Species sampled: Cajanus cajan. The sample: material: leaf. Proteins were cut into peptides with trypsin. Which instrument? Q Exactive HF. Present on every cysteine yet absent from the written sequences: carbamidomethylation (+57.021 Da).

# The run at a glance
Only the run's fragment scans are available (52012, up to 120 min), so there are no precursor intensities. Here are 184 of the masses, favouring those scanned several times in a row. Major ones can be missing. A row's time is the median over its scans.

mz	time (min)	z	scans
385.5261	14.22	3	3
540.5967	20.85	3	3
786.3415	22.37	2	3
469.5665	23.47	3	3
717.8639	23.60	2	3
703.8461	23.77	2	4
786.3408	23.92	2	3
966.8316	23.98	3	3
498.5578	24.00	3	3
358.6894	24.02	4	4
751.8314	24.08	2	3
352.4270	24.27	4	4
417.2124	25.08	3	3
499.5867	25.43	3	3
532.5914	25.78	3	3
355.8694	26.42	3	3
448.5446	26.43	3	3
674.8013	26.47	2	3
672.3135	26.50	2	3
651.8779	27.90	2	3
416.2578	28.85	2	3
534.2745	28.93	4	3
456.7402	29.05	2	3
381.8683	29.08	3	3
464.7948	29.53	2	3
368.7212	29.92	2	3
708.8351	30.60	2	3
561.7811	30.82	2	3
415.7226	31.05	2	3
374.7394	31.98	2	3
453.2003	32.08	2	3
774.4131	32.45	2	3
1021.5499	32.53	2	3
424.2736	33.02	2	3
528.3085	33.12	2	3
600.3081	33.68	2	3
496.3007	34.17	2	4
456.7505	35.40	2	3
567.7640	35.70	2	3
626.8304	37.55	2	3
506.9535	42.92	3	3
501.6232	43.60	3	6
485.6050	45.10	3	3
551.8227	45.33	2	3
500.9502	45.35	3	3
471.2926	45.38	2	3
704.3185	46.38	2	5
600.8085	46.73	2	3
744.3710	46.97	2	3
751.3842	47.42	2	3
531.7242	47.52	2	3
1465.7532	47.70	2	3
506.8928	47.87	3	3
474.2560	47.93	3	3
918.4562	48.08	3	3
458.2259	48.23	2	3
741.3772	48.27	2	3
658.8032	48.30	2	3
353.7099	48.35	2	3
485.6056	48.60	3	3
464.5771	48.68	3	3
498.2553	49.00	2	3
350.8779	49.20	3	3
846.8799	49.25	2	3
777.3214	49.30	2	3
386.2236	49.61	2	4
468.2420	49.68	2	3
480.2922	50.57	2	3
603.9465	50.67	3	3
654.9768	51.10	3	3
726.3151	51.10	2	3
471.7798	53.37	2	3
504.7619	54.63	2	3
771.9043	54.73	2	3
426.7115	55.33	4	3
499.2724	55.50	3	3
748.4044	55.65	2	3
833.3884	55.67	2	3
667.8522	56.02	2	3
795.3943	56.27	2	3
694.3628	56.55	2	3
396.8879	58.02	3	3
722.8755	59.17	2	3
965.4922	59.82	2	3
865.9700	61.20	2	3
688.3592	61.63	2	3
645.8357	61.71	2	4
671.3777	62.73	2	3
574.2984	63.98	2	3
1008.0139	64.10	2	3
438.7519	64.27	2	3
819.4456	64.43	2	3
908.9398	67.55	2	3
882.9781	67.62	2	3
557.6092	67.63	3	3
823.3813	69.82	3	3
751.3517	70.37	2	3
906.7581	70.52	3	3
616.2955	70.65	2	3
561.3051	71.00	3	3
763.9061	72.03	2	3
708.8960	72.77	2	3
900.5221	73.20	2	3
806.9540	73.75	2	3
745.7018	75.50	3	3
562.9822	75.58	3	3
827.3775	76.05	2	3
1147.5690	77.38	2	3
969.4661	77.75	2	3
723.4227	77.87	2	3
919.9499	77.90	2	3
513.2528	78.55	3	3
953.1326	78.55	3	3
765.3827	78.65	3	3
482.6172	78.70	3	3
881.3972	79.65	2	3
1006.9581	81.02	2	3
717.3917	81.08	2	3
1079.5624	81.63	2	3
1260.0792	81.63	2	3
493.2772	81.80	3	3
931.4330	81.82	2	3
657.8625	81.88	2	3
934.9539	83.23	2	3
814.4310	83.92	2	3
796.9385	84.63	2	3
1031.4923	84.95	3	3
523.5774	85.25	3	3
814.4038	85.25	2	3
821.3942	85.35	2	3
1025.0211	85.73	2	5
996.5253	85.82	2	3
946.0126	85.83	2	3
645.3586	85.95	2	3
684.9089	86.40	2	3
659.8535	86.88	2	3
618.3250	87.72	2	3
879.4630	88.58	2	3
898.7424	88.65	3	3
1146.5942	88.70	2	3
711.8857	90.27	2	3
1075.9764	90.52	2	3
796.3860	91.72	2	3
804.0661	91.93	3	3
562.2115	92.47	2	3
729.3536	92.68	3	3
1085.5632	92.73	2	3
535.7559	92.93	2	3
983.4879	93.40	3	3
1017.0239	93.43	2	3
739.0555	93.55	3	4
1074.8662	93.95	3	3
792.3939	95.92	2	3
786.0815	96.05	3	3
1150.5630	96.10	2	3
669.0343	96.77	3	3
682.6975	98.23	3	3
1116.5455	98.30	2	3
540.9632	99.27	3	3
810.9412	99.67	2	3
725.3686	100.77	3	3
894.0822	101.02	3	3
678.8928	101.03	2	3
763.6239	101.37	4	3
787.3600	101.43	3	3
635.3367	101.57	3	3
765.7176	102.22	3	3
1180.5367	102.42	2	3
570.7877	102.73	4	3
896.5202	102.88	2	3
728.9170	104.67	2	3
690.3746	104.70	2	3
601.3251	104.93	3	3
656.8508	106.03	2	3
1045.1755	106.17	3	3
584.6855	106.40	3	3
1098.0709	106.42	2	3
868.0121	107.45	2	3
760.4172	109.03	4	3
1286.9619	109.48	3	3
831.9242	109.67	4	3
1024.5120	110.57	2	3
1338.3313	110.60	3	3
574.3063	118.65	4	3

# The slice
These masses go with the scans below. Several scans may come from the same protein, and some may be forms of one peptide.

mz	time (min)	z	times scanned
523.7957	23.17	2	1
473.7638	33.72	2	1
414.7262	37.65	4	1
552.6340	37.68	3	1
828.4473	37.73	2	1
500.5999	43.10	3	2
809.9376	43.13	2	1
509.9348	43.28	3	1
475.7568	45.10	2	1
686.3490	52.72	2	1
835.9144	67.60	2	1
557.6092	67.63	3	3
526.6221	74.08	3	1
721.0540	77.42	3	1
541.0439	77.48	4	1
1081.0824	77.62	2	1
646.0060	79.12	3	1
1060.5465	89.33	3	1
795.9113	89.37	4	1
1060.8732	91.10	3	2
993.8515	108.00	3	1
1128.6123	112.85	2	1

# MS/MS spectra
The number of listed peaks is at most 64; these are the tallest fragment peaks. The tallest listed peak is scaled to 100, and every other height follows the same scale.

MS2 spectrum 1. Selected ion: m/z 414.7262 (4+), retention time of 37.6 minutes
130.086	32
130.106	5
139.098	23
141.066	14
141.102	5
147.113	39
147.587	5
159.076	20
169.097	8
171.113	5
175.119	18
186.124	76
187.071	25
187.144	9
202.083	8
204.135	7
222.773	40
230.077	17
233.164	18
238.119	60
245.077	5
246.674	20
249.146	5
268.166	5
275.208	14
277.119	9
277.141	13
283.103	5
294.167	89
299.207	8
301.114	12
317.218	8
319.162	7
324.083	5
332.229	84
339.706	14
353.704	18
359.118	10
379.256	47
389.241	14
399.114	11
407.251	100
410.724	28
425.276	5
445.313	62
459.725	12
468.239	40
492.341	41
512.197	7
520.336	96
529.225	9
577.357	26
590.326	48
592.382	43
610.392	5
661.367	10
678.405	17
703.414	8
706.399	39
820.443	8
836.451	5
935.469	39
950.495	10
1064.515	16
Possible identities: {"RHIIGENDEFIGKK": "99%"}
Protein: Triosephosphate isomerase, chloroplastic (KK1_010253, A0A151TVE0)
Labelled peaks: 407.251: b3, 520.336: b4, 294.167: b2, 332.229: y3, 186.124: internal GK, 445.313: y4, 379.256: a3, 592.382: y5, 492.341: a4, 468.239: b8(2+), 935.469: b8, 706.399: b6, 147.113: y1, 130.086: y1-NH3, 410.724: b7(2+), 577.357: b5, 187.071: internal GE, 159.076: internal GE-CO, 353.704: b6(2+), 230.077: internal ND, 678.405: a6, 1064.515: b9, 389.241: b3-H2O, 275.208: y2, 277.141: b2-NH3, 301.114: internal GEN, 459.725: b8-NH3(2+), 950.495: y8, 359.118: internal END, 277.119: internal EF, 703.414: y6-H2O, 299.207: internal IGK, 820.443: b7, 202.083: internal ND-CO, 171.113: internal IG, 245.077: internal DE, 147.587: b2(2+), 283.103: internal GEN-H2O, 836.451: y7

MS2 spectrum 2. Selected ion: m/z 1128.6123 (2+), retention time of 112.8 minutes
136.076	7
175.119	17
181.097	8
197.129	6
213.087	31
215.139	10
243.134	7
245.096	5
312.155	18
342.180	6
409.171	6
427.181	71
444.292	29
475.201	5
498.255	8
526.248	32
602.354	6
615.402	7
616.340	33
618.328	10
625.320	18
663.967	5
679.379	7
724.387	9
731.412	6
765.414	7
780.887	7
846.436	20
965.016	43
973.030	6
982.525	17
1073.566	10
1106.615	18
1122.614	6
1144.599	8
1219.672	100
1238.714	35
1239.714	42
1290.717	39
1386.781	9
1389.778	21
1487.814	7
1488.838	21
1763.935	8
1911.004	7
Possible identities: {"LEPDVDVVVAPPFLYIDQVK": "90%"}
Protein: Triosephosphate isomerase, chloroplastic (KK1_010253, A0A151TVE0)
Labelled peaks: 1219.672: y10, 427.181: internal PDVD, 1290.717: y11, 526.248: internal PDVDV, 1488.838: y13, 1389.778: y12, 312.155: internal PDV, 625.320: internal PDVDVV, 618.328: internal PPFLY, 215.139: a2, 243.134: b2, 765.414: y6, 136.076: immonium Y, 602.354: y5, 731.412: internal PPFLYI, 1122.614: y9, 342.180: internal PPF

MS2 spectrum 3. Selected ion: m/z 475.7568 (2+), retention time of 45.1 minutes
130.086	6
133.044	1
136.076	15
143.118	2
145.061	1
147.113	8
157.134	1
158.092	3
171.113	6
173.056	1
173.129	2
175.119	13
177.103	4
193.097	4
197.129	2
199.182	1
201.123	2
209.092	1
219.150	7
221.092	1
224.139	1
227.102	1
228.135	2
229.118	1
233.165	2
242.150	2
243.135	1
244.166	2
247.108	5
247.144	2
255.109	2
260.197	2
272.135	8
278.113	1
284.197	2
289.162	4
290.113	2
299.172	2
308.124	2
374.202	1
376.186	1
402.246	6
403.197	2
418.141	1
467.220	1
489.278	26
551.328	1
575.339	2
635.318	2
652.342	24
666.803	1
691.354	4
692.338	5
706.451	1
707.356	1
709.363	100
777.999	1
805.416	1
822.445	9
Possible identities: {"GAIGYSINR": "99%"}
Protein: Uncharacterized protein At5g01610 family (KK1_006910, A0A151U4M9)
Labelled peaks: 709.363: y6, 489.278: y4, 652.342: y5, 136.076: immonium Y, 175.119: y1, 822.445: y7, 272.135: y2-NH3, 402.246: y3, 171.113: internal IG, 692.338: y6-NH3, 691.354: y6-H2O, 289.162: y2, 193.097: internal GY-CO, 158.092: y1-NH3, 242.150: b3, 308.124: internal GYS, 143.118: internal IG-CO, 173.129: internal SI-CO, 635.318: y5-NH3, 228.135: internal IN, 290.113: internal GYS-H2O, 299.172: b4, 201.123: internal SI, 224.139: b3-H2O, 221.092: internal GY, 805.416: y7-NH3

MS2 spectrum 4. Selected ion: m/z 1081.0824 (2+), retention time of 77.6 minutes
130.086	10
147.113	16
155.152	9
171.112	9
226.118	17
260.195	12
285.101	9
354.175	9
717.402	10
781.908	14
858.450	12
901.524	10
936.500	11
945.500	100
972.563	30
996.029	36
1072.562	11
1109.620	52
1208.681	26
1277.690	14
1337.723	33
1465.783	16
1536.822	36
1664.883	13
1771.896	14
Possible identities: {"VATPQQAQEVHAALRDWLK": "99%"}
Protein: Triosephosphate isomerase, chloroplastic (KK1_010253, A0A151TVE0)
Labelled peaks: 945.500: y16(2+), 1109.620: y9, 1536.822: y13, 996.029: y17(2+), 1337.723: y11, 972.563: y8, 1208.681: y10, 226.118: internal PQ, 147.113: y1, 1465.783: y12, 1664.883: y14, 260.195: y2, 858.450: b16(2+), 936.500: y16-H2O(2+), 1072.562: parent-NH3(2+), 717.402: y5, 130.086: y1-NH3, 901.524: y7, 171.112: b2, 354.175: internal PQQ

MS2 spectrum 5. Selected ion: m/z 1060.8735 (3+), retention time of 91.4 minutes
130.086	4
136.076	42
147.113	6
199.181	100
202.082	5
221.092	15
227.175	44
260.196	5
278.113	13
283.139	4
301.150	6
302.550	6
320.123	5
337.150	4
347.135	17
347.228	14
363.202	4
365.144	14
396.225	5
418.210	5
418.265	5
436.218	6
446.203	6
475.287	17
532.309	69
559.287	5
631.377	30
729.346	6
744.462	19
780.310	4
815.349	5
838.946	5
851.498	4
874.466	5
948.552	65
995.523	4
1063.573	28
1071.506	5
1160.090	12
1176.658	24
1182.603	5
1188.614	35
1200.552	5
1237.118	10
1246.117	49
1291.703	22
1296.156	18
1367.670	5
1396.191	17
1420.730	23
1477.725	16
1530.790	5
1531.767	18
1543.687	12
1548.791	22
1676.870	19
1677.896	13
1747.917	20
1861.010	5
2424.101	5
Possible identities: {"IIYGGSVN(deam)GGNSAELAKQEDIDGFLVGGASLK": "98%"}
Protein: Triosephosphate isomerase, chloroplastic (KK1_010253, A0A151TVE0)
Labelled peaks: 199.181: a2, 532.309: y6, 948.552: y10, 1246.117: y25(2+), 227.175: b2, 136.076: immonium Y, 1188.614: y24(2+), 631.377: y7, 1063.573: y11, 1176.658: y12, 1420.730: y14, 1548.791: y15, 1747.917: y17, 1676.870: y16, 744.462: y8, 1531.767: y15-NH3, 1396.191: y29(2+), 475.287: y5, 1477.725: y30(2+), 221.092: internal YG, 347.228: y3, 365.144: internal YGGS, 278.113: internal YGG, 1160.090: y23(2+), 1237.118: y25-H2O(2+), 301.150: internal GGSV, 147.113: y1, 1861.010: y18, 1367.670: y28(2+), 418.265: y4, 838.946: y16(2+), 260.196: y2, 320.123: internal DGF, 1530.790: y15-H2O, 202.082: internal NS, 874.466: y17(2+), 995.523: y19(2+), 130.086: y1-NH3

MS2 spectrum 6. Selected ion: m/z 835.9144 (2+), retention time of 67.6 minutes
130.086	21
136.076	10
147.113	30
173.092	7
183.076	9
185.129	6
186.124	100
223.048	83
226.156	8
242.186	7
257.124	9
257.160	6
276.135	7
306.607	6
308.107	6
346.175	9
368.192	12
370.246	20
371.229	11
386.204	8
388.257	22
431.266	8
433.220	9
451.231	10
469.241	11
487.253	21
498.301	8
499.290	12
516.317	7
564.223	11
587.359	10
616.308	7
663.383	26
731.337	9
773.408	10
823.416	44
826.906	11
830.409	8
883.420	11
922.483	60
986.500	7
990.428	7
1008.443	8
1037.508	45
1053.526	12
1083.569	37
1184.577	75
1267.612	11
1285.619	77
Possible identities: {"EAGKTFDVCFQQLK": "99%"}
Protein: Triosephosphate isomerase, chloroplastic (KK1_010253, A0A151TVE0)
Labelled peaks: 186.124: internal GK, 1285.619: y10, 1184.577: y9, 922.483: y7, 1037.508: y8, 823.416: y6, 147.113: y1, 663.383: y5, 388.257: y3, 130.086: y1-NH3, 487.253: b5, 370.246: y3-H2O, 499.290: y4-NH3, 368.192: b4-H2O, 826.906: parent-H2O(2+), 1267.612: y10-H2O, 371.229: y3-NH3, 564.223: internal CFQQ, 469.241: b5-H2O, 257.124: internal QQ, 731.337: b7-H2O, 183.076: b2-H2O, 1008.443: b9, 386.204: b4, 830.409: b8-H2O, 498.301: y4-H2O, 516.317: y4, 173.092: a2, 616.308: b6-H2O, 990.428: b9-H2O, 276.135: internal FQ, 242.186: y2-H2O, 308.107: internal CF, 257.160: internal AGK

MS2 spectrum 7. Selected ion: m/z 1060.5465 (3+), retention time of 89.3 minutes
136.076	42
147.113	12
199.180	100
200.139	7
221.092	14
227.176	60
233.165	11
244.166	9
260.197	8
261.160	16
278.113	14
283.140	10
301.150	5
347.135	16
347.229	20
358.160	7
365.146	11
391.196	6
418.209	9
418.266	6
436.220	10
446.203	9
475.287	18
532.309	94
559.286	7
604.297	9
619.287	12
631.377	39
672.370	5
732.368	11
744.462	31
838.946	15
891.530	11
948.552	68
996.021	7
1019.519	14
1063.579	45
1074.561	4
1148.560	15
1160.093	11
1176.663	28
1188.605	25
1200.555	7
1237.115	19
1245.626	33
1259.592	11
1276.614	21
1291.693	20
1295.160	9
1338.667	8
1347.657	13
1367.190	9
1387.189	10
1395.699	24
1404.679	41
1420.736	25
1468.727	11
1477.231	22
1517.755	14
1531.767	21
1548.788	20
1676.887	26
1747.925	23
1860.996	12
Against scan 5, the neutral mass is about 0.98 Da lighter. Shared peaks include that scan's y14, y15, y16, y16(2+), y17, y18, y23(2+) and y24(2+). Moved by the same mass, divided by the ion's charge: scan 5's y25(2+) to 1245.626, y28(2+) to 1367.190, y29(2+) to 1395.699, y30(2+) to 1477.231.
Possible identities: {"IIYGGSVNGGNSAELAKQEDIDGFLVGGASLK": "99%"}
Protein: Triosephosphate isomerase, chloroplastic (KK1_010253, A0A151TVE0)
Labelled peaks: 199.180: a2, 532.309: y6, 948.552: y10, 227.176: b2, 1063.579: y11, 136.076: immonium Y, 631.377: y7, 1245.626: y25(2+), 744.462: y8, 1176.663: y12, 1676.887: y16, 1420.736: y14, 1188.605: y24(2+), 1395.699: y29(2+), 1747.925: y17, 1477.231: y30(2+), 1531.767: y15-NH3, 347.229: y3, 1291.693: y13, 1548.788: y15, 1237.115: y25-NH3(2+), 475.287: y5, 838.946: y16(2+), 221.092: internal YG, 278.113: internal YGG, 147.113: y1, 1860.996: y18, 365.146: internal YGGS, 1160.093: y23(2+), 891.530: y9, 1468.727: y30-NH3(2+), 1387.189: y29-NH3(2+), 283.140: internal SVN-H2O, 1295.160: y26(2+), 1367.190: y28(2+), 260.197: y2, 1338.667: y27(2+), 358.160: internal EDI, 200.139: internal AK, 418.266: y4, 391.196: internal IYGG, 301.150: internal SVN, 672.370: b7-H2O, 1074.561: y21(2+)
Likely interfering peptide: IFVDELGAQESSLLNCTPK/2 at m/z 1061.03, with 244.166: y2, 261.160: b2, 604.297: b5, 619.287: y5, 732.368: y6, 1019.519: y9, 1148.560: y10, 1276.614: b12, 1347.657: y12, 1404.679: y13, 1517.755: y14

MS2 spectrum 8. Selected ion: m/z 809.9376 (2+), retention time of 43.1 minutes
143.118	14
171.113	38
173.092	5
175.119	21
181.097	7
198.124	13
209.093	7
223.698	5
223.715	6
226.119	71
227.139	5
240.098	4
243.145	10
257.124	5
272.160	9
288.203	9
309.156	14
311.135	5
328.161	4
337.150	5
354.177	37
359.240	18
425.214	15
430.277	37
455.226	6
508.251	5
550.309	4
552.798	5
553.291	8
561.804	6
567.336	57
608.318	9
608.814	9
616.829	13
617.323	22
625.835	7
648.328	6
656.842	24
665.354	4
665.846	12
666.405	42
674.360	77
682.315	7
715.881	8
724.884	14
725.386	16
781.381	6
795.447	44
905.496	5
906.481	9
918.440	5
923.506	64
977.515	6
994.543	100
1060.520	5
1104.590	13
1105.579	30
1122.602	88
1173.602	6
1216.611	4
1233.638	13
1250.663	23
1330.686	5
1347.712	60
Against scan 4, the neutral mass is about 542.29 Da lighter. Shared peaks include that scan's b2. Moved by the same mass: that scan's y5 to 175.119 (y1 here), y7 to 359.240 (y3 here), y8 to 430.277 (y4 here), y9 to 567.336 (y5 here), y10 to 666.405 (y6 here).
Possible identities: {"VATPQQAQEVHAALR": "99%"}
Protein: Triosephosphate isomerase, chloroplastic (KK1_010253, A0A151TVE0)
Labelled peaks: 994.543: y9, 1122.602: y10, 674.360: y12(2+), 226.119: internal PQ, 923.506: y8, 1347.712: y12, 567.336: y5, 795.447: y7, 666.405: y6, 171.113: b2, 354.177: internal PQQ, 430.277: y4, 1105.579: y10-NH3, 1250.663: y11, 617.323: y11-NH3(2+), 175.119: y1, 359.240: y3, 725.386: y13(2+) isotope, 425.214: internal PQQA, 143.118: a2, 724.884: y13(2+), 198.124: internal PQ-CO, 1233.638: y11-NH3, 1104.590: y10-H2O, 616.829: y11-H2O(2+), 665.846: y12-NH3(2+), 272.160: b3, 288.203: y2, 906.481: y8-NH3, 715.881: y13-H2O(2+), 553.291: y10-NH3(2+), 682.315: internal PQQAQE, 625.835: y11(2+), 977.515: y9-NH3, 455.226: internal TPQQ, 561.804: y10(2+), 1330.686: y12-NH3, 552.798: y10-H2O(2+), 173.092: internal AT, 257.124: internal QQ, 905.496: y8-H2O, 665.354: y12-H2O(2+), 328.161: internal QQA, 550.309: y5-NH3

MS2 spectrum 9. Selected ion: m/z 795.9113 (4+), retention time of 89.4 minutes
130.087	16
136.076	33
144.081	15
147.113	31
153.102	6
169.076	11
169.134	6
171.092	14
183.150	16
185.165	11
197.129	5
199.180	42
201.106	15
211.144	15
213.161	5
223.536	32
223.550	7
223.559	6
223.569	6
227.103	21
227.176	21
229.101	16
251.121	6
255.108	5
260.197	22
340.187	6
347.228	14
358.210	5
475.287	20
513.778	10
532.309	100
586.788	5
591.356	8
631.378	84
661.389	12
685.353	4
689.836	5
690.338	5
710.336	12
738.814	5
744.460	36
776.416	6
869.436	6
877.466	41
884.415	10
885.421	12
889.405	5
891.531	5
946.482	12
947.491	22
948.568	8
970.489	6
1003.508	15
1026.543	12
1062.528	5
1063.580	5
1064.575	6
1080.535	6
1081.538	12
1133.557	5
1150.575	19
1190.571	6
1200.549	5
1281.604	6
Possible identities: {"IIYGGSVNGGNSAELAKQEDIDGFLVGGASLK selected as M+1": "85%", "other": "15%"}
Protein: Triosephosphate isomerase, chloroplastic (KK1_010253, A0A151TVE0)
Labelled peaks: 532.309: y6, 631.378: y7, 199.180: a2, 744.460: y8, 136.076: immonium Y, 147.113: y1, 260.197: y2, 227.176: b2, 475.287: y5, 130.087: y1-NH3, 347.228: y3, 185.165: internal LV-CO, 1190.571: b13, 1064.575: y11 isotope, 891.531: y9, 1063.580: y11, 213.161: internal LV

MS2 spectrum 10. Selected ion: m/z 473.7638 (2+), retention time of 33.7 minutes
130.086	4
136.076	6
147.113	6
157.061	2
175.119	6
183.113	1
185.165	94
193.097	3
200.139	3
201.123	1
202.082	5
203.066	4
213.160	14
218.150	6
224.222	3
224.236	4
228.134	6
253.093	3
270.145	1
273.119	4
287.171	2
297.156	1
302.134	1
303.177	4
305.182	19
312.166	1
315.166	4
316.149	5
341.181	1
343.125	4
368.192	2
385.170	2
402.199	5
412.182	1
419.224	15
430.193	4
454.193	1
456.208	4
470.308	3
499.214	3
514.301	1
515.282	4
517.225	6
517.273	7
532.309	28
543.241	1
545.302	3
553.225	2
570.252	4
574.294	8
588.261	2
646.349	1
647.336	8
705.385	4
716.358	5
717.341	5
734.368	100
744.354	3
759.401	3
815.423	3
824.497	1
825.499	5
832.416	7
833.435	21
Possible identities: {"LVSDLNSAK": "99%"}
Protein: Triosephosphate isomerase, chloroplastic (KK1_010253, A0A151TVE0)
Labelled peaks: 734.368: y7, 185.165: a2, 532.309: y5, 833.435: y8, 305.182: y3, 419.224: y4, 213.160: b2, 647.336: y6, 228.134: internal LN, 218.150: y2, 147.113: y1, 402.199: y4-NH3, 716.358: y7-H2O, 202.082: internal NS, 316.149: internal SDL, 717.341: y7-NH3, 130.086: y1-NH3, 430.193: internal SDLN, 203.066: internal SD, 515.282: y5-NH3, 273.119: internal NSA, 315.166: y6-H2O(2+), 815.423: y8-H2O, 200.139: y2-H2O, 287.171: y3-H2O, 201.123: y2-NH3, 514.301: y5-H2O, 302.134: internal VSD

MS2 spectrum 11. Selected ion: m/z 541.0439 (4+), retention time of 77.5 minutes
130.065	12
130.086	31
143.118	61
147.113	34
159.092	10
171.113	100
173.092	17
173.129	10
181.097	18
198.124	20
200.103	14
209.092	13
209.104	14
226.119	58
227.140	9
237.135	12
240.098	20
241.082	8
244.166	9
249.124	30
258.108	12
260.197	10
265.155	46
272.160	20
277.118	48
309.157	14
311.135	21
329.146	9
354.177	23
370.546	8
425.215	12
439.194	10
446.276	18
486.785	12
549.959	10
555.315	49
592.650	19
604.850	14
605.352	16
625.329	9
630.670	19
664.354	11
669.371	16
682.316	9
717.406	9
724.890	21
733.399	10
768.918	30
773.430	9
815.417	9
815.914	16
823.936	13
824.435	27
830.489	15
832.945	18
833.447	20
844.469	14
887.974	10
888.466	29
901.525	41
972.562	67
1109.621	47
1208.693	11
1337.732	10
The same neutral mass as scan 4, at another charge and at about the same time. Shared peaks include that scan's y1, y2, y5, y7, y8, y9, y10 and y11.
Possible identities: {"VATPQQAQEVHAALRDWLK": "99%"}
Protein: Triosephosphate isomerase, chloroplastic (KK1_010253, A0A151TVE0)
Labelled peaks: 171.113: b2, 972.562: y8, 143.118: a2, 226.119: internal PQ, 555.315: y9(2+), 1109.621: y9, 901.525: y7, 147.113: y1, 130.086: y1-NH3, 768.918: y13(2+), 888.466: y15-NH3(2+), 824.435: b8, 354.177: internal PQQ, 311.135: internal AQE-H2O, 724.890: y12-NH3(2+), 833.447: y14(2+) isotope, 272.160: b3, 198.124: internal PQ-CO, 240.098: internal QE-H2O, 630.670: y16(3+), 446.276: y3, 832.945: y14(2+), 173.092: internal AT, 605.352: y10(2+) isotope, 669.371: y11(2+), 830.489: y6, 604.850: y10(2+), 200.103: internal QA, 209.104: internal HA, 823.936: y14-H2O(2+), 237.135: internal VH, 425.215: internal PQQA, 486.785: y8(2+), 258.108: internal QE, 664.354: y17(3+), 1208.693: y10, 159.092: immonium W, 260.197: y2, 887.974: y15-H2O(2+), 733.399: y12(2+), 1337.732: y11, 244.166: a3, 625.329: b6, 682.316: internal PQQAQE, 329.146: internal AQE, 717.406: y5, 370.546: y9(3+)

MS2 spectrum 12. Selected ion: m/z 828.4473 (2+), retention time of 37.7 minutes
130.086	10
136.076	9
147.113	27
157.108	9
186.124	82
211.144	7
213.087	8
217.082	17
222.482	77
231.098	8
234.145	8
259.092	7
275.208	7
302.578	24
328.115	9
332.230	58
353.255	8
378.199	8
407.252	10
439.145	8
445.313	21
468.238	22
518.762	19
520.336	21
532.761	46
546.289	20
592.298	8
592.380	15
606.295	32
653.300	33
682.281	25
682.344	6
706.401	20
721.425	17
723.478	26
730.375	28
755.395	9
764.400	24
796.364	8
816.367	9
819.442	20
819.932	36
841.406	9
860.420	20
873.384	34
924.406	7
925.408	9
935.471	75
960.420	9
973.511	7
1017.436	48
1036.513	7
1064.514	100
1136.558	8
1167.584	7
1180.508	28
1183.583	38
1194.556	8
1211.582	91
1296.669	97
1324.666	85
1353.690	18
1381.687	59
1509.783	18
Same neutral mass as scan 1, at another charge and at about the same time. The peaks in common include scan 1's b8, b8(2+), b9, y1, y2, y3, y4 and y5.
Possible identities: {"RHIIGENDEFIGKK": "99%"}
Protein: Triosephosphate isomerase, chloroplastic (KK1_010253, A0A151TVE0)
Labelled peaks: 1064.514: b9, 1296.669: a11, 1211.582: b10, 1324.666: b11, 186.124: internal GK, 935.471: b8, 1381.687: b12, 332.230: y3, 532.761: b9(2+), 1183.583: a10, 819.932: parent-NH3(2+), 606.295: b10(2+), 147.113: y1, 468.238: b8(2+), 445.313: y4, 520.336: b4, 819.442: parent-H2O(2+), 706.401: b6, 1509.783: b13, 1353.690: a12, 721.425: y6, 592.380: y5, 130.086: y1-NH3, 407.252: b3, 755.395: b13(2+), 1194.556: b10-NH3, 1136.558: y10, 275.208: y2, 1036.513: a9, 682.344: b12-H2O(2+)

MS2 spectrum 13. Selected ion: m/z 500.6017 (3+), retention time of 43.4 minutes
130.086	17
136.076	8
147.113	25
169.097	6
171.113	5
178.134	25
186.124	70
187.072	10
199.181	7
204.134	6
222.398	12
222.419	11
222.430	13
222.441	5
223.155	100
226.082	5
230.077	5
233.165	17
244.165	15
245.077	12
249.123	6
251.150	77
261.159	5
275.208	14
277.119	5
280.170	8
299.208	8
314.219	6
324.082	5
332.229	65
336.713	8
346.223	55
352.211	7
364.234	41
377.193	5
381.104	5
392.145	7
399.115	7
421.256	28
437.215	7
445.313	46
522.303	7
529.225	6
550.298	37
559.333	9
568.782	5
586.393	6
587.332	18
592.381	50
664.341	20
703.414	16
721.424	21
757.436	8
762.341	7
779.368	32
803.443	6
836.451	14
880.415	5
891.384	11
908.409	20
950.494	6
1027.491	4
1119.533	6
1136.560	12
Compared with scan 1, the neutral mass is about 156.09 Da lighter. Recurring here: that scan's y1, y2, y3, y4, y5, y7 and y8. Moved by the same mass: that scan's b4 to 364.234 (b3 here), b5 to 421.256 (b4 here), b6 to 550.298 (b5 here), b7 to 664.341 (b6 here), b8 to 779.368 (b7 here).
Possible identities: {"HIIGENDEFIGKK": "99%"}
Protein: Triosephosphate isomerase, chloroplastic (KK1_010253, A0A151TVE0)
Labelled peaks: 223.155: a2, 251.150: b2, 186.124: internal GK, 332.229: y3, 346.223: b3-H2O, 592.381: y5, 445.313: y4, 364.234: b3, 550.298: b5, 779.368: b7, 421.256: b4, 147.113: y1, 721.424: y6, 908.409: b8, 664.341: b6, 130.086: y1-NH3, 233.165: internal FI-CO, 703.414: y6-H2O, 836.451: y7, 275.208: y2, 245.077: internal DE, 1136.560: y10, 891.384: b8-NH3, 187.072: internal GE, 299.208: internal IGK, 522.303: a5, 392.145: internal DEF, 352.211: y6-H2O(2+), 762.341: b7-NH3, 950.494: y8, 314.219: y3-H2O, 249.123: internal EF-CO, 1119.533: y10-NH3, 568.782: y10(2+), 261.159: internal FI, 230.077: internal ND, 171.113: internal IG, 880.415: a8, 277.119: internal EF

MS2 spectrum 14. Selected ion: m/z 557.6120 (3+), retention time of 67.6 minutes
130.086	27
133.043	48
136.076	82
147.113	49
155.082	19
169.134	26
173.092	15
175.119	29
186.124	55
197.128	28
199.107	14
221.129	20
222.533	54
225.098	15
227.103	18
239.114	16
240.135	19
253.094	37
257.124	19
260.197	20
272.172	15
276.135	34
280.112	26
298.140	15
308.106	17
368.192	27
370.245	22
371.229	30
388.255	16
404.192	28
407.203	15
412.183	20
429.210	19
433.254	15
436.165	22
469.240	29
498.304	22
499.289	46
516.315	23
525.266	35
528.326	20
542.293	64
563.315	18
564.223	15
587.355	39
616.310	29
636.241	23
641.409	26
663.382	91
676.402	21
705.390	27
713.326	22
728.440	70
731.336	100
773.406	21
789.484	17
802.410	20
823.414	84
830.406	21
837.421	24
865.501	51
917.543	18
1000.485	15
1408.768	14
The same neutral mass as scan 6, at another charge and at about the same time. Shared peaks include that scan's y1, y3, y4, y5 and y6.
Possible identities: {"EAGKTFDVCFQQLK": "90%"}
Protein: Triosephosphate isomerase, chloroplastic (KK1_010253, A0A151TVE0)
Labelled peaks: 731.336: b7-H2O, 663.382: y5, 823.414: y6, 147.113: y1, 133.043: immonium C(cam), 499.289: y4-NH3, 371.229: y3-NH3, 469.240: b5-H2O, 616.310: b6-H2O, 404.192: internal FQQ, 130.086: y1-NH3, 368.192: b4-H2O, 516.315: y4, 370.245: y3-H2O, 436.165: internal CFQ, 498.304: y4-H2O, 830.406: b8-H2O, 260.197: y2, 388.255: y3, 564.223: internal CFQQ, 173.092: a2
Likely interfering peptide: VVQLISSTLR/2 at m/z 558.34, with 175.119: y1, 563.315: y5, 676.402: y6, 789.484: y7, 917.543: y8

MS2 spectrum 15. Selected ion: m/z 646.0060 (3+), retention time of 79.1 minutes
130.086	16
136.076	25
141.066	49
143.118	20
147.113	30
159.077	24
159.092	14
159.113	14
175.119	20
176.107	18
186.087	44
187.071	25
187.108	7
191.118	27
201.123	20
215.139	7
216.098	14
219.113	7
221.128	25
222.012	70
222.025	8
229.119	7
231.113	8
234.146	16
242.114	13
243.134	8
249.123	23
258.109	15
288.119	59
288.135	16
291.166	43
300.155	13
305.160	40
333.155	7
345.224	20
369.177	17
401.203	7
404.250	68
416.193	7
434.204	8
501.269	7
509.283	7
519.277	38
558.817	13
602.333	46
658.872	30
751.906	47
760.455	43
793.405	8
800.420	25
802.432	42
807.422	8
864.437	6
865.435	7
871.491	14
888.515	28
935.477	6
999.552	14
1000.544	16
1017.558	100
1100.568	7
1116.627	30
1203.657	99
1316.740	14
Possible identities: {"GGAFTGEISVEQLKDLGSK": "99%"}
Protein: Triosephosphate isomerase, chloroplastic (KK1_010253, A0A151TVE0)
Labelled peaks: 1017.558: y9, 1203.657: y11, 404.250: y4, 288.119: internal TGE, 141.066: internal TG-H2O, 751.906: y14(2+), 602.333: y11(2+), 186.087: b3, 760.455: y7, 291.166: y3, 802.432: y15(2+), 305.160: a4, 519.277: y5, 147.113: y1, 658.872: y12(2+), 1116.627: y10, 888.515: y8, 191.118: internal AF-CO, 187.071: internal GE, 221.128: internal FT-CO, 159.077: internal TG, 249.123: internal FT, 201.123: internal IS, 234.146: y2, 130.086: y1-NH3, 258.109: internal EQ, 871.491: y8-NH3, 999.552: y9-H2O, 159.113: internal SV-CO, 1316.740: y12, 558.817: y10(2+), 300.155: internal GEI, 434.204: b5, 231.113: internal FT-H2O, 243.134: internal EI, 187.108: internal SV, 416.193: b5-H2O, 229.119: internal VE, 215.139: internal EI-CO, 509.283: y9(2+), 333.155: b4, 219.113: internal AF, 401.203: internal TGEI, 501.269: y5-H2O

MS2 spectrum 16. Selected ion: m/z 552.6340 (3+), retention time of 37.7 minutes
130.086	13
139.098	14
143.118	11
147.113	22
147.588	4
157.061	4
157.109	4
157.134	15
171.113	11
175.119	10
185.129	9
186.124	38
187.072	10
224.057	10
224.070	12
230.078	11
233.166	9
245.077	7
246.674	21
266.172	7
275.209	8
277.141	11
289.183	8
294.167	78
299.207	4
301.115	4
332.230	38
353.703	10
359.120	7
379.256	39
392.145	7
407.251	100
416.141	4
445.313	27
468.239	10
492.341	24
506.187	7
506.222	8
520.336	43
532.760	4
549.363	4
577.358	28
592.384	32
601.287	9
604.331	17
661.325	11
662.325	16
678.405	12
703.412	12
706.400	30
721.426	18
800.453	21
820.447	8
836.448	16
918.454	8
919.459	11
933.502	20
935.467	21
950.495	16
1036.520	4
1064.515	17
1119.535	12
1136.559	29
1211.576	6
The same neutral mass as scan 12, in a different charge state and at about the same time. Shared peaks include scan 12's b10, y1, y2, y3, y4, y5, y6 and y10.
Possible identities: {"RHIIGENDEFIGKK": "99%"}
Protein: Triosephosphate isomerase, chloroplastic (KK1_010253, A0A151TVE0)
Labelled peaks: 407.251: b3, 294.167: b2, 520.336: b4, 379.256: a3, 186.124: internal GK, 332.230: y3, 592.384: y5, 706.400: b6, 1136.559: y10, 577.358: b5, 445.313: y4, 492.341: a4, 147.113: y1, 935.467: b8, 721.426: y6, 1064.515: b9, 836.448: y7, 950.495: y8, 130.086: y1-NH3, 678.405: a6, 703.412: y6-H2O, 1119.535: y10-NH3, 230.078: internal ND, 277.141: b2-NH3, 171.113: internal IG, 143.118: internal IG-CO, 468.239: b8(2+), 353.703: b6(2+), 187.072: internal GE, 820.447: b7, 289.183: b5(2+), 275.209: y2, 245.077: internal DE, 266.172: a2, 359.120: internal END, 392.145: internal DEF, 506.187: internal NDEF, 1211.576: b10, 147.588: b2(2+), 299.207: internal IGK, 301.115: internal GEN, 549.363: a5, 416.141: internal GEND, 532.760: b9(2+), 1036.520: a9

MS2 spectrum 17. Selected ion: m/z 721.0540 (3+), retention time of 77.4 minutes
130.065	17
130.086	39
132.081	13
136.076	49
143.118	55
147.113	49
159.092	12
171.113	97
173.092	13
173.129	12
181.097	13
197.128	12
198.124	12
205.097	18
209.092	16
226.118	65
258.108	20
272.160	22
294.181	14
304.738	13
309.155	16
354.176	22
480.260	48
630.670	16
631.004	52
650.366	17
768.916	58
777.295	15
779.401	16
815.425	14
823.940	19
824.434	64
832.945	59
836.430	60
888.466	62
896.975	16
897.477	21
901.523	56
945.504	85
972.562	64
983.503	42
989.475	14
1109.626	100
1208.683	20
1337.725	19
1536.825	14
The same neutral mass as scan 11, in a different charge state and at about the same time. Recurring here: that scan's y7, y8, y9, y10, y11, y13(2+), y14(2+) and y16(3+).
Possible identities: {"VATPQQAQEVHAALRDWLK": "99%"}
Protein: Triosephosphate isomerase, chloroplastic (KK1_010253, A0A151TVE0)
Labelled peaks: 1109.626: y9, 171.113: b2, 945.504: y16(2+), 226.118: internal PQ, 972.562: y8, 888.466: y15-NH3(2+), 832.945: y14(2+), 768.916: y13(2+), 901.523: y7, 143.118: a2, 147.113: y1, 130.086: y1-NH3, 272.160: b3, 354.176: internal PQQ, 897.477: y15(2+) isotope, 1208.683: y10, 258.108: internal QE, 1337.725: y11, 823.940: y14-H2O(2+), 896.975: y15(2+), 630.670: y16(3+), 1536.825: y13, 173.092: internal AT, 159.092: immonium W, 198.124: internal PQ-CO

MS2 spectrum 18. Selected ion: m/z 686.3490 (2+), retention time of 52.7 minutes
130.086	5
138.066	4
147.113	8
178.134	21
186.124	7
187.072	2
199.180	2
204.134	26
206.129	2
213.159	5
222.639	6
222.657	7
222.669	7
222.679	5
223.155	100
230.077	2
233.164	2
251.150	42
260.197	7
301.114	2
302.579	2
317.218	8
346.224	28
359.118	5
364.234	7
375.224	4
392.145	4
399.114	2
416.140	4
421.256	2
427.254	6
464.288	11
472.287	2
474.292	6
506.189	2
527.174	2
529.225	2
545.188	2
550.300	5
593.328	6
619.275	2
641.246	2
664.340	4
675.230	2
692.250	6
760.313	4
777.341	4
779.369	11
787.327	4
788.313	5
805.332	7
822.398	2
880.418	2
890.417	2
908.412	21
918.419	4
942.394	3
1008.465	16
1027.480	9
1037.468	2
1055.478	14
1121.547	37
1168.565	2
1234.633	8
Compared with scan 13, the neutral mass is about 128.10 Da lighter. Recurring here: scan 13's b2, b3, b4, b5, b6, b7, b8 and y1. Shifted by that mass: that scan's y3 to 204.134 (y2 here), y4 to 317.218 (y3 here), y5 to 464.288 (y4 here), y6 to 593.328 (y5 here), y8 to 822.398 (y7 here).
Possible identities: {"HIIGENDEFIGK": "99%"}
Protein: Triosephosphate isomerase, chloroplastic (KK1_010253, A0A151TVE0)
Labelled peaks: 223.155: a2, 251.150: b2, 1121.547: y10, 346.224: b3-H2O, 204.134: y2, 908.412: b8, 1008.465: y9, 1055.478: b9, 464.288: y4, 779.369: b7, 1027.480: a9, 317.218: y3, 1234.633: y11, 147.113: y1, 364.234: b3, 186.124: y2-H2O, 593.328: y5, 130.086: y1-NH3, 550.300: b5, 359.118: internal END, 392.145: internal DEF, 664.340: b6, 416.140: internal GEND, 822.398: y7, 506.189: internal NDEF, 1168.565: b10, 301.114: internal GEN, 880.418: a8, 421.256: b4, 187.072: internal GE, 230.077: internal ND, 1037.468: b9-H2O

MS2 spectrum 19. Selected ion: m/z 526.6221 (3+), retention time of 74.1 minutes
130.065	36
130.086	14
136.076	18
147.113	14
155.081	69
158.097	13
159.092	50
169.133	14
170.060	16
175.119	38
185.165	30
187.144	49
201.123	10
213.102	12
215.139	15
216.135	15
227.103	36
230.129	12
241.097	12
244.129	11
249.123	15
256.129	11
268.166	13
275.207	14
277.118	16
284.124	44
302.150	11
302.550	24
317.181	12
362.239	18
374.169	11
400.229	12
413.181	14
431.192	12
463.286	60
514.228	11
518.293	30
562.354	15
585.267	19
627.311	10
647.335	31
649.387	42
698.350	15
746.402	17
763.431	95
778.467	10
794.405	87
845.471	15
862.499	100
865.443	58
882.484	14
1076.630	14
Possible identities: {"GPEFATIVNSVTSKK": "99%"}
Protein: Triosephosphate isomerase, chloroplastic (KK1_010253, A0A151TVE0)
Labelled peaks: 862.499: y8, 763.431: y7, 155.081: b2, 463.286: y4, 187.144: internal TI-CO, 284.124: b3, 649.387: y6, 227.103: internal PE, 585.267: b6-H2O, 362.239: y3, 746.402: y7-NH3, 277.118: internal EF, 216.135: internal SK, 249.123: internal EF-CO, 562.354: y5, 698.350: b7-H2O, 845.471: y8-NH3, 215.139: internal TI, 1076.630: y10, 275.207: y2, 130.086: y1-NH3, 147.113: y1, 413.181: b4-H2O, 317.181: internal TSK, 431.192: b4, 374.169: internal PEF, 256.129: a3, 201.123: internal VT
Likely interfering peptide: WAFETLER/2 at m/z 526.26, with 175.119: y1, 518.293: y4, 647.335: y5, 794.405: y6, 865.443: y7

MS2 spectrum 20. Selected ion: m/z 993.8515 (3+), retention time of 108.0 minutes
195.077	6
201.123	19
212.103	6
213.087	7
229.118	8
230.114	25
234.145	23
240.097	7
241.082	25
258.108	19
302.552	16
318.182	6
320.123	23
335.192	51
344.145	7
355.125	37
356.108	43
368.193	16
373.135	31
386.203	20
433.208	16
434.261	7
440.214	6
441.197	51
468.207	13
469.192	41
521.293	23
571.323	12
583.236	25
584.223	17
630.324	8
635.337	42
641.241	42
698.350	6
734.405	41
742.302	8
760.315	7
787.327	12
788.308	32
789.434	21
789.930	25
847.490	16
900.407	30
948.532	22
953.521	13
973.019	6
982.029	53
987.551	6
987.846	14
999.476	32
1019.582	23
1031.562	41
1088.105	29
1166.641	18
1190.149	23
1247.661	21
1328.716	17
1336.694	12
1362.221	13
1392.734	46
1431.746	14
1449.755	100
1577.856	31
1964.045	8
Possible identities: {"QEDIDGFLVGGASLKGPEFATIVNSVTSK": "99%"}
Protein: Triosephosphate isomerase, chloroplastic (KK1_010253, A0A151TVE0)
Labelled peaks: 1449.755: y14, 982.029: y20(2+), 335.192: y3, 1392.734: y13, 356.108: b3-NH3, 641.241: b6-NH3, 635.337: y6, 1031.562: y21(2+), 469.192: b4-NH3, 734.405: y7, 355.125: b3-H2O, 999.476: b9-H2O, 788.308: b7-NH3, 1577.856: y15, 373.135: b3, 900.407: b8-H2O, 1088.105: y22(2+), 230.114: a2, 241.082: b2-NH3, 789.930: y15(2+) isotope, 583.236: b5-H2O, 234.145: y2, 521.293: y5, 1019.582: y10, 1190.149: y24(2+), 320.123: internal DGF, 948.532: y9, 789.434: y15(2+), 1247.661: y25(2+), 258.108: b2, 201.123: internal SL, 1166.641: y11, 584.223: b5-NH3, 847.490: y8, 433.208: internal IDGF, 987.846: parent-H2O(3+), 1431.746: y14-H2O, 953.521: y19(2+), 468.207: b4-H2O, 787.327: b7-H2O, 229.118: internal DI, 344.145: internal DID, 240.097: b2-H2O, 434.261: y4, 318.182: internal GFL, 973.019: y20-H2O(2+)

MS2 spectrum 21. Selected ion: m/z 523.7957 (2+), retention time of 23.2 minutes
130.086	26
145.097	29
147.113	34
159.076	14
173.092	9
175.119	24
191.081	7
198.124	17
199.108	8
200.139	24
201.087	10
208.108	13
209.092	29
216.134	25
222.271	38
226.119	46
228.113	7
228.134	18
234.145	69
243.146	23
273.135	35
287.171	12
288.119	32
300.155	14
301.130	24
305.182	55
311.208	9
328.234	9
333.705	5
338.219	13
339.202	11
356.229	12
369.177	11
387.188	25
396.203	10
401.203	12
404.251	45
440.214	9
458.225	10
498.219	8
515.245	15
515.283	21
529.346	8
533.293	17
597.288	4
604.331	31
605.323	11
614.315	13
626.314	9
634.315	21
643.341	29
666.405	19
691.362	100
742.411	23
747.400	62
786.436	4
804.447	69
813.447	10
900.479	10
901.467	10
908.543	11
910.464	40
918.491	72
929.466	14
Possible identities: unknown

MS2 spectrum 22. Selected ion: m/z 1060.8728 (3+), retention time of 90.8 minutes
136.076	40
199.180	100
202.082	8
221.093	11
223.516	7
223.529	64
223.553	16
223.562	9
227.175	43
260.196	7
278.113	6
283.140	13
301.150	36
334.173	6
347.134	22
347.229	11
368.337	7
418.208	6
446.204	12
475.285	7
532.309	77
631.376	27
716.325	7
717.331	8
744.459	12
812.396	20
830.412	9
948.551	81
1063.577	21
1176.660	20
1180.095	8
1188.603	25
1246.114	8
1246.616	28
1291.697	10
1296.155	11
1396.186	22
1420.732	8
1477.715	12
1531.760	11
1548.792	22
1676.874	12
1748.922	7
The same precursor as scan 5. Shared peaks include scan 5's y12, y14, y15, y16, y24(2+), y25(2+), y29(2+) and y30(2+).
Possible identities: {"IIYGGSVN(deam)GGNSAELAKQEDIDGFLVGGASLK": "95%"}
Protein: Triosephosphate isomerase, chloroplastic (KK1_010253, A0A151TVE0)
Labelled peaks: 199.180: a2, 948.551: y10, 532.309: y6, 227.175: b2, 136.076: immonium Y, 301.150: internal GGSV, 631.376: y7, 1188.603: y24(2+), 1548.792: y15, 1396.186: y29(2+), 1063.577: y11, 1176.660: y12, 1477.715: y30(2+), 744.459: y8, 1676.874: y16, 1531.760: y15-NH3, 221.093: internal YG, 347.229: y3, 1291.697: y13, 1246.114: y25(2+), 202.082: internal NS, 1420.732: y14, 1180.095: y24-NH3(2+), 475.285: y5, 260.196: y2, 278.113: internal YGG, 334.173: internal IYG

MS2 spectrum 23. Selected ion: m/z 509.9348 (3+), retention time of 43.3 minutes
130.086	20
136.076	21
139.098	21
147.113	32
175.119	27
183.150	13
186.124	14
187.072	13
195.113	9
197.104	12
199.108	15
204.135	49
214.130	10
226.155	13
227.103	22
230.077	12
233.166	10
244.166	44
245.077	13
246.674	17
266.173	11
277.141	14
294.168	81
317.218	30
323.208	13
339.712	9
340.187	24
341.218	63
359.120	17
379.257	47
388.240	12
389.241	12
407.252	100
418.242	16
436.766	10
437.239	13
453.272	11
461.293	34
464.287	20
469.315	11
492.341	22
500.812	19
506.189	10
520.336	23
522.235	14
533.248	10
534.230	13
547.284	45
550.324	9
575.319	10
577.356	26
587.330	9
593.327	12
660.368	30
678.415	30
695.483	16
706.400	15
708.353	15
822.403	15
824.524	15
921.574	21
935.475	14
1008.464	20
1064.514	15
Relative to scan 1, this peptide measures about 128.09 Da lighter. Recurring here: that scan's b2, b3, b4, b5, b6, b8, b9 and y1. Moved by the same mass: that scan's y3 to 204.135 (y2 here), y4 to 317.218 (y3 here), y5 to 464.287 (y4 here), y7 to 708.353 (y6 here), y8 to 822.403 (y7 here).
Possible identities: {"RHIIGENDEFIGK": "99%"}
Protein: Triosephosphate isomerase, chloroplastic (KK1_010253, A0A151TVE0)
Labelled peaks: 407.252: b3, 294.168: b2, 204.135: y2, 379.257: a3, 147.113: y1, 317.218: y3, 577.356: b5, 520.336: b4, 492.341: a4, 1008.464: y9, 464.287: y4, 130.086: y1-NH3, 359.120: internal END, 1064.514: b9, 708.353: y6, 706.400: b6, 822.403: y7, 935.475: b8, 277.141: b2-NH3, 186.124: y2-H2O, 245.077: internal DE, 187.072: internal GE, 389.241: b3-H2O, 230.077: internal ND, 593.327: y5, 266.173: a2, 506.189: internal NDEF, 575.319: y5-H2O

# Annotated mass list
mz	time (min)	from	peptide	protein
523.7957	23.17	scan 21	not assigned	-
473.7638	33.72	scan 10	LVSDLNSAK	Triosephosphate isomerase, chloroplastic (A0A151TVE0)
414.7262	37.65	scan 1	RHIIGENDEFIGKK	Triosephosphate isomerase, chloroplastic (A0A151TVE0)
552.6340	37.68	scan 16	RHIIGENDEFIGKK	Triosephosphate isomerase, chloroplastic (A0A151TVE0)
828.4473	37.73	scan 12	RHIIGENDEFIGKK	Triosephosphate isomerase, chloroplastic (A0A151TVE0)
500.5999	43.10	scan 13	HIIGENDEFIGKK	Triosephosphate isomerase, chloroplastic (A0A151TVE0)
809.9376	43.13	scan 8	VATPQQAQEVHAALR	Triosephosphate isomerase, chloroplastic (A0A151TVE0)
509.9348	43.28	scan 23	RHIIGENDEFIGK	Triosephosphate isomerase, chloroplastic (A0A151TVE0)
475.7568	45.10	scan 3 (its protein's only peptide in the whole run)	GAIGYSINR	Uncharacterized protein At5g01610 family (A0A151U4M9) (rests on one peptide)
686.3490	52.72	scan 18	HIIGENDEFIGK	Triosephosphate isomerase, chloroplastic (A0A151TVE0)
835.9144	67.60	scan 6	EAGKTFDVCFQQLK	Triosephosphate isomerase, chloroplastic (A0A151TVE0)
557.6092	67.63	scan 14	EAGKTFDVCFQQLK	Triosephosphate isomerase, chloroplastic (A0A151TVE0)
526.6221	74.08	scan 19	GPEFATIVNSVTSKK	Triosephosphate isomerase, chloroplastic (A0A151TVE0)
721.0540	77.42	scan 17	VATPQQAQEVHAALRDWLK	Triosephosphate isomerase, chloroplastic (A0A151TVE0)
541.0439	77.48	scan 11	VATPQQAQEVHAALRDWLK	Triosephosphate isomerase, chloroplastic (A0A151TVE0)
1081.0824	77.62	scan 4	VATPQQAQEVHAALRDWLK	Triosephosphate isomerase, chloroplastic (A0A151TVE0)
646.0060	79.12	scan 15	GGAFTGEISVEQLKDLGSK	Triosephosphate isomerase, chloroplastic (A0A151TVE0)
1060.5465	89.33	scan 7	IIYGGSVNGGNSAELAKQEDIDGFLVGGASLK	Triosephosphate isomerase, chloroplastic (A0A151TVE0)
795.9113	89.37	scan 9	IIYGGSVNGGNSAELAKQEDIDGFLVGGASLK selected as M+1	Triosephosphate isomerase, chloroplastic (A0A151TVE0)
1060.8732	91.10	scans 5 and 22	IIYGGSVN(deam)GGNSAELAKQEDIDGFLVGGASLK	Triosephosphate isomerase, chloroplastic (A0A151TVE0)
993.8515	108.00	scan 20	QEDIDGFLVGGASLKGPEFATIVNSVTSK	Triosephosphate isomerase, chloroplastic (A0A151TVE0)
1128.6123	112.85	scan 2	LEPDVDVVVAPPFLYIDQVK	Triosephosphate isomerase, chloroplastic (A0A151TVE0)

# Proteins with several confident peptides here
- Scans 1, 2, 4, 5, 6, 7, 8, 9, 10, 11, 12, 13, 14, 15, 16, 17, 18, 19, 20, 22 and 23: 13 peptides of Triosephosphate isomerase, chloroplastic (KK1_010253, A0A151TVE0). These scans cover residues 78-106, 125-143, 153-166, 189-202, 229-247 and 260-306 of its 309 residues.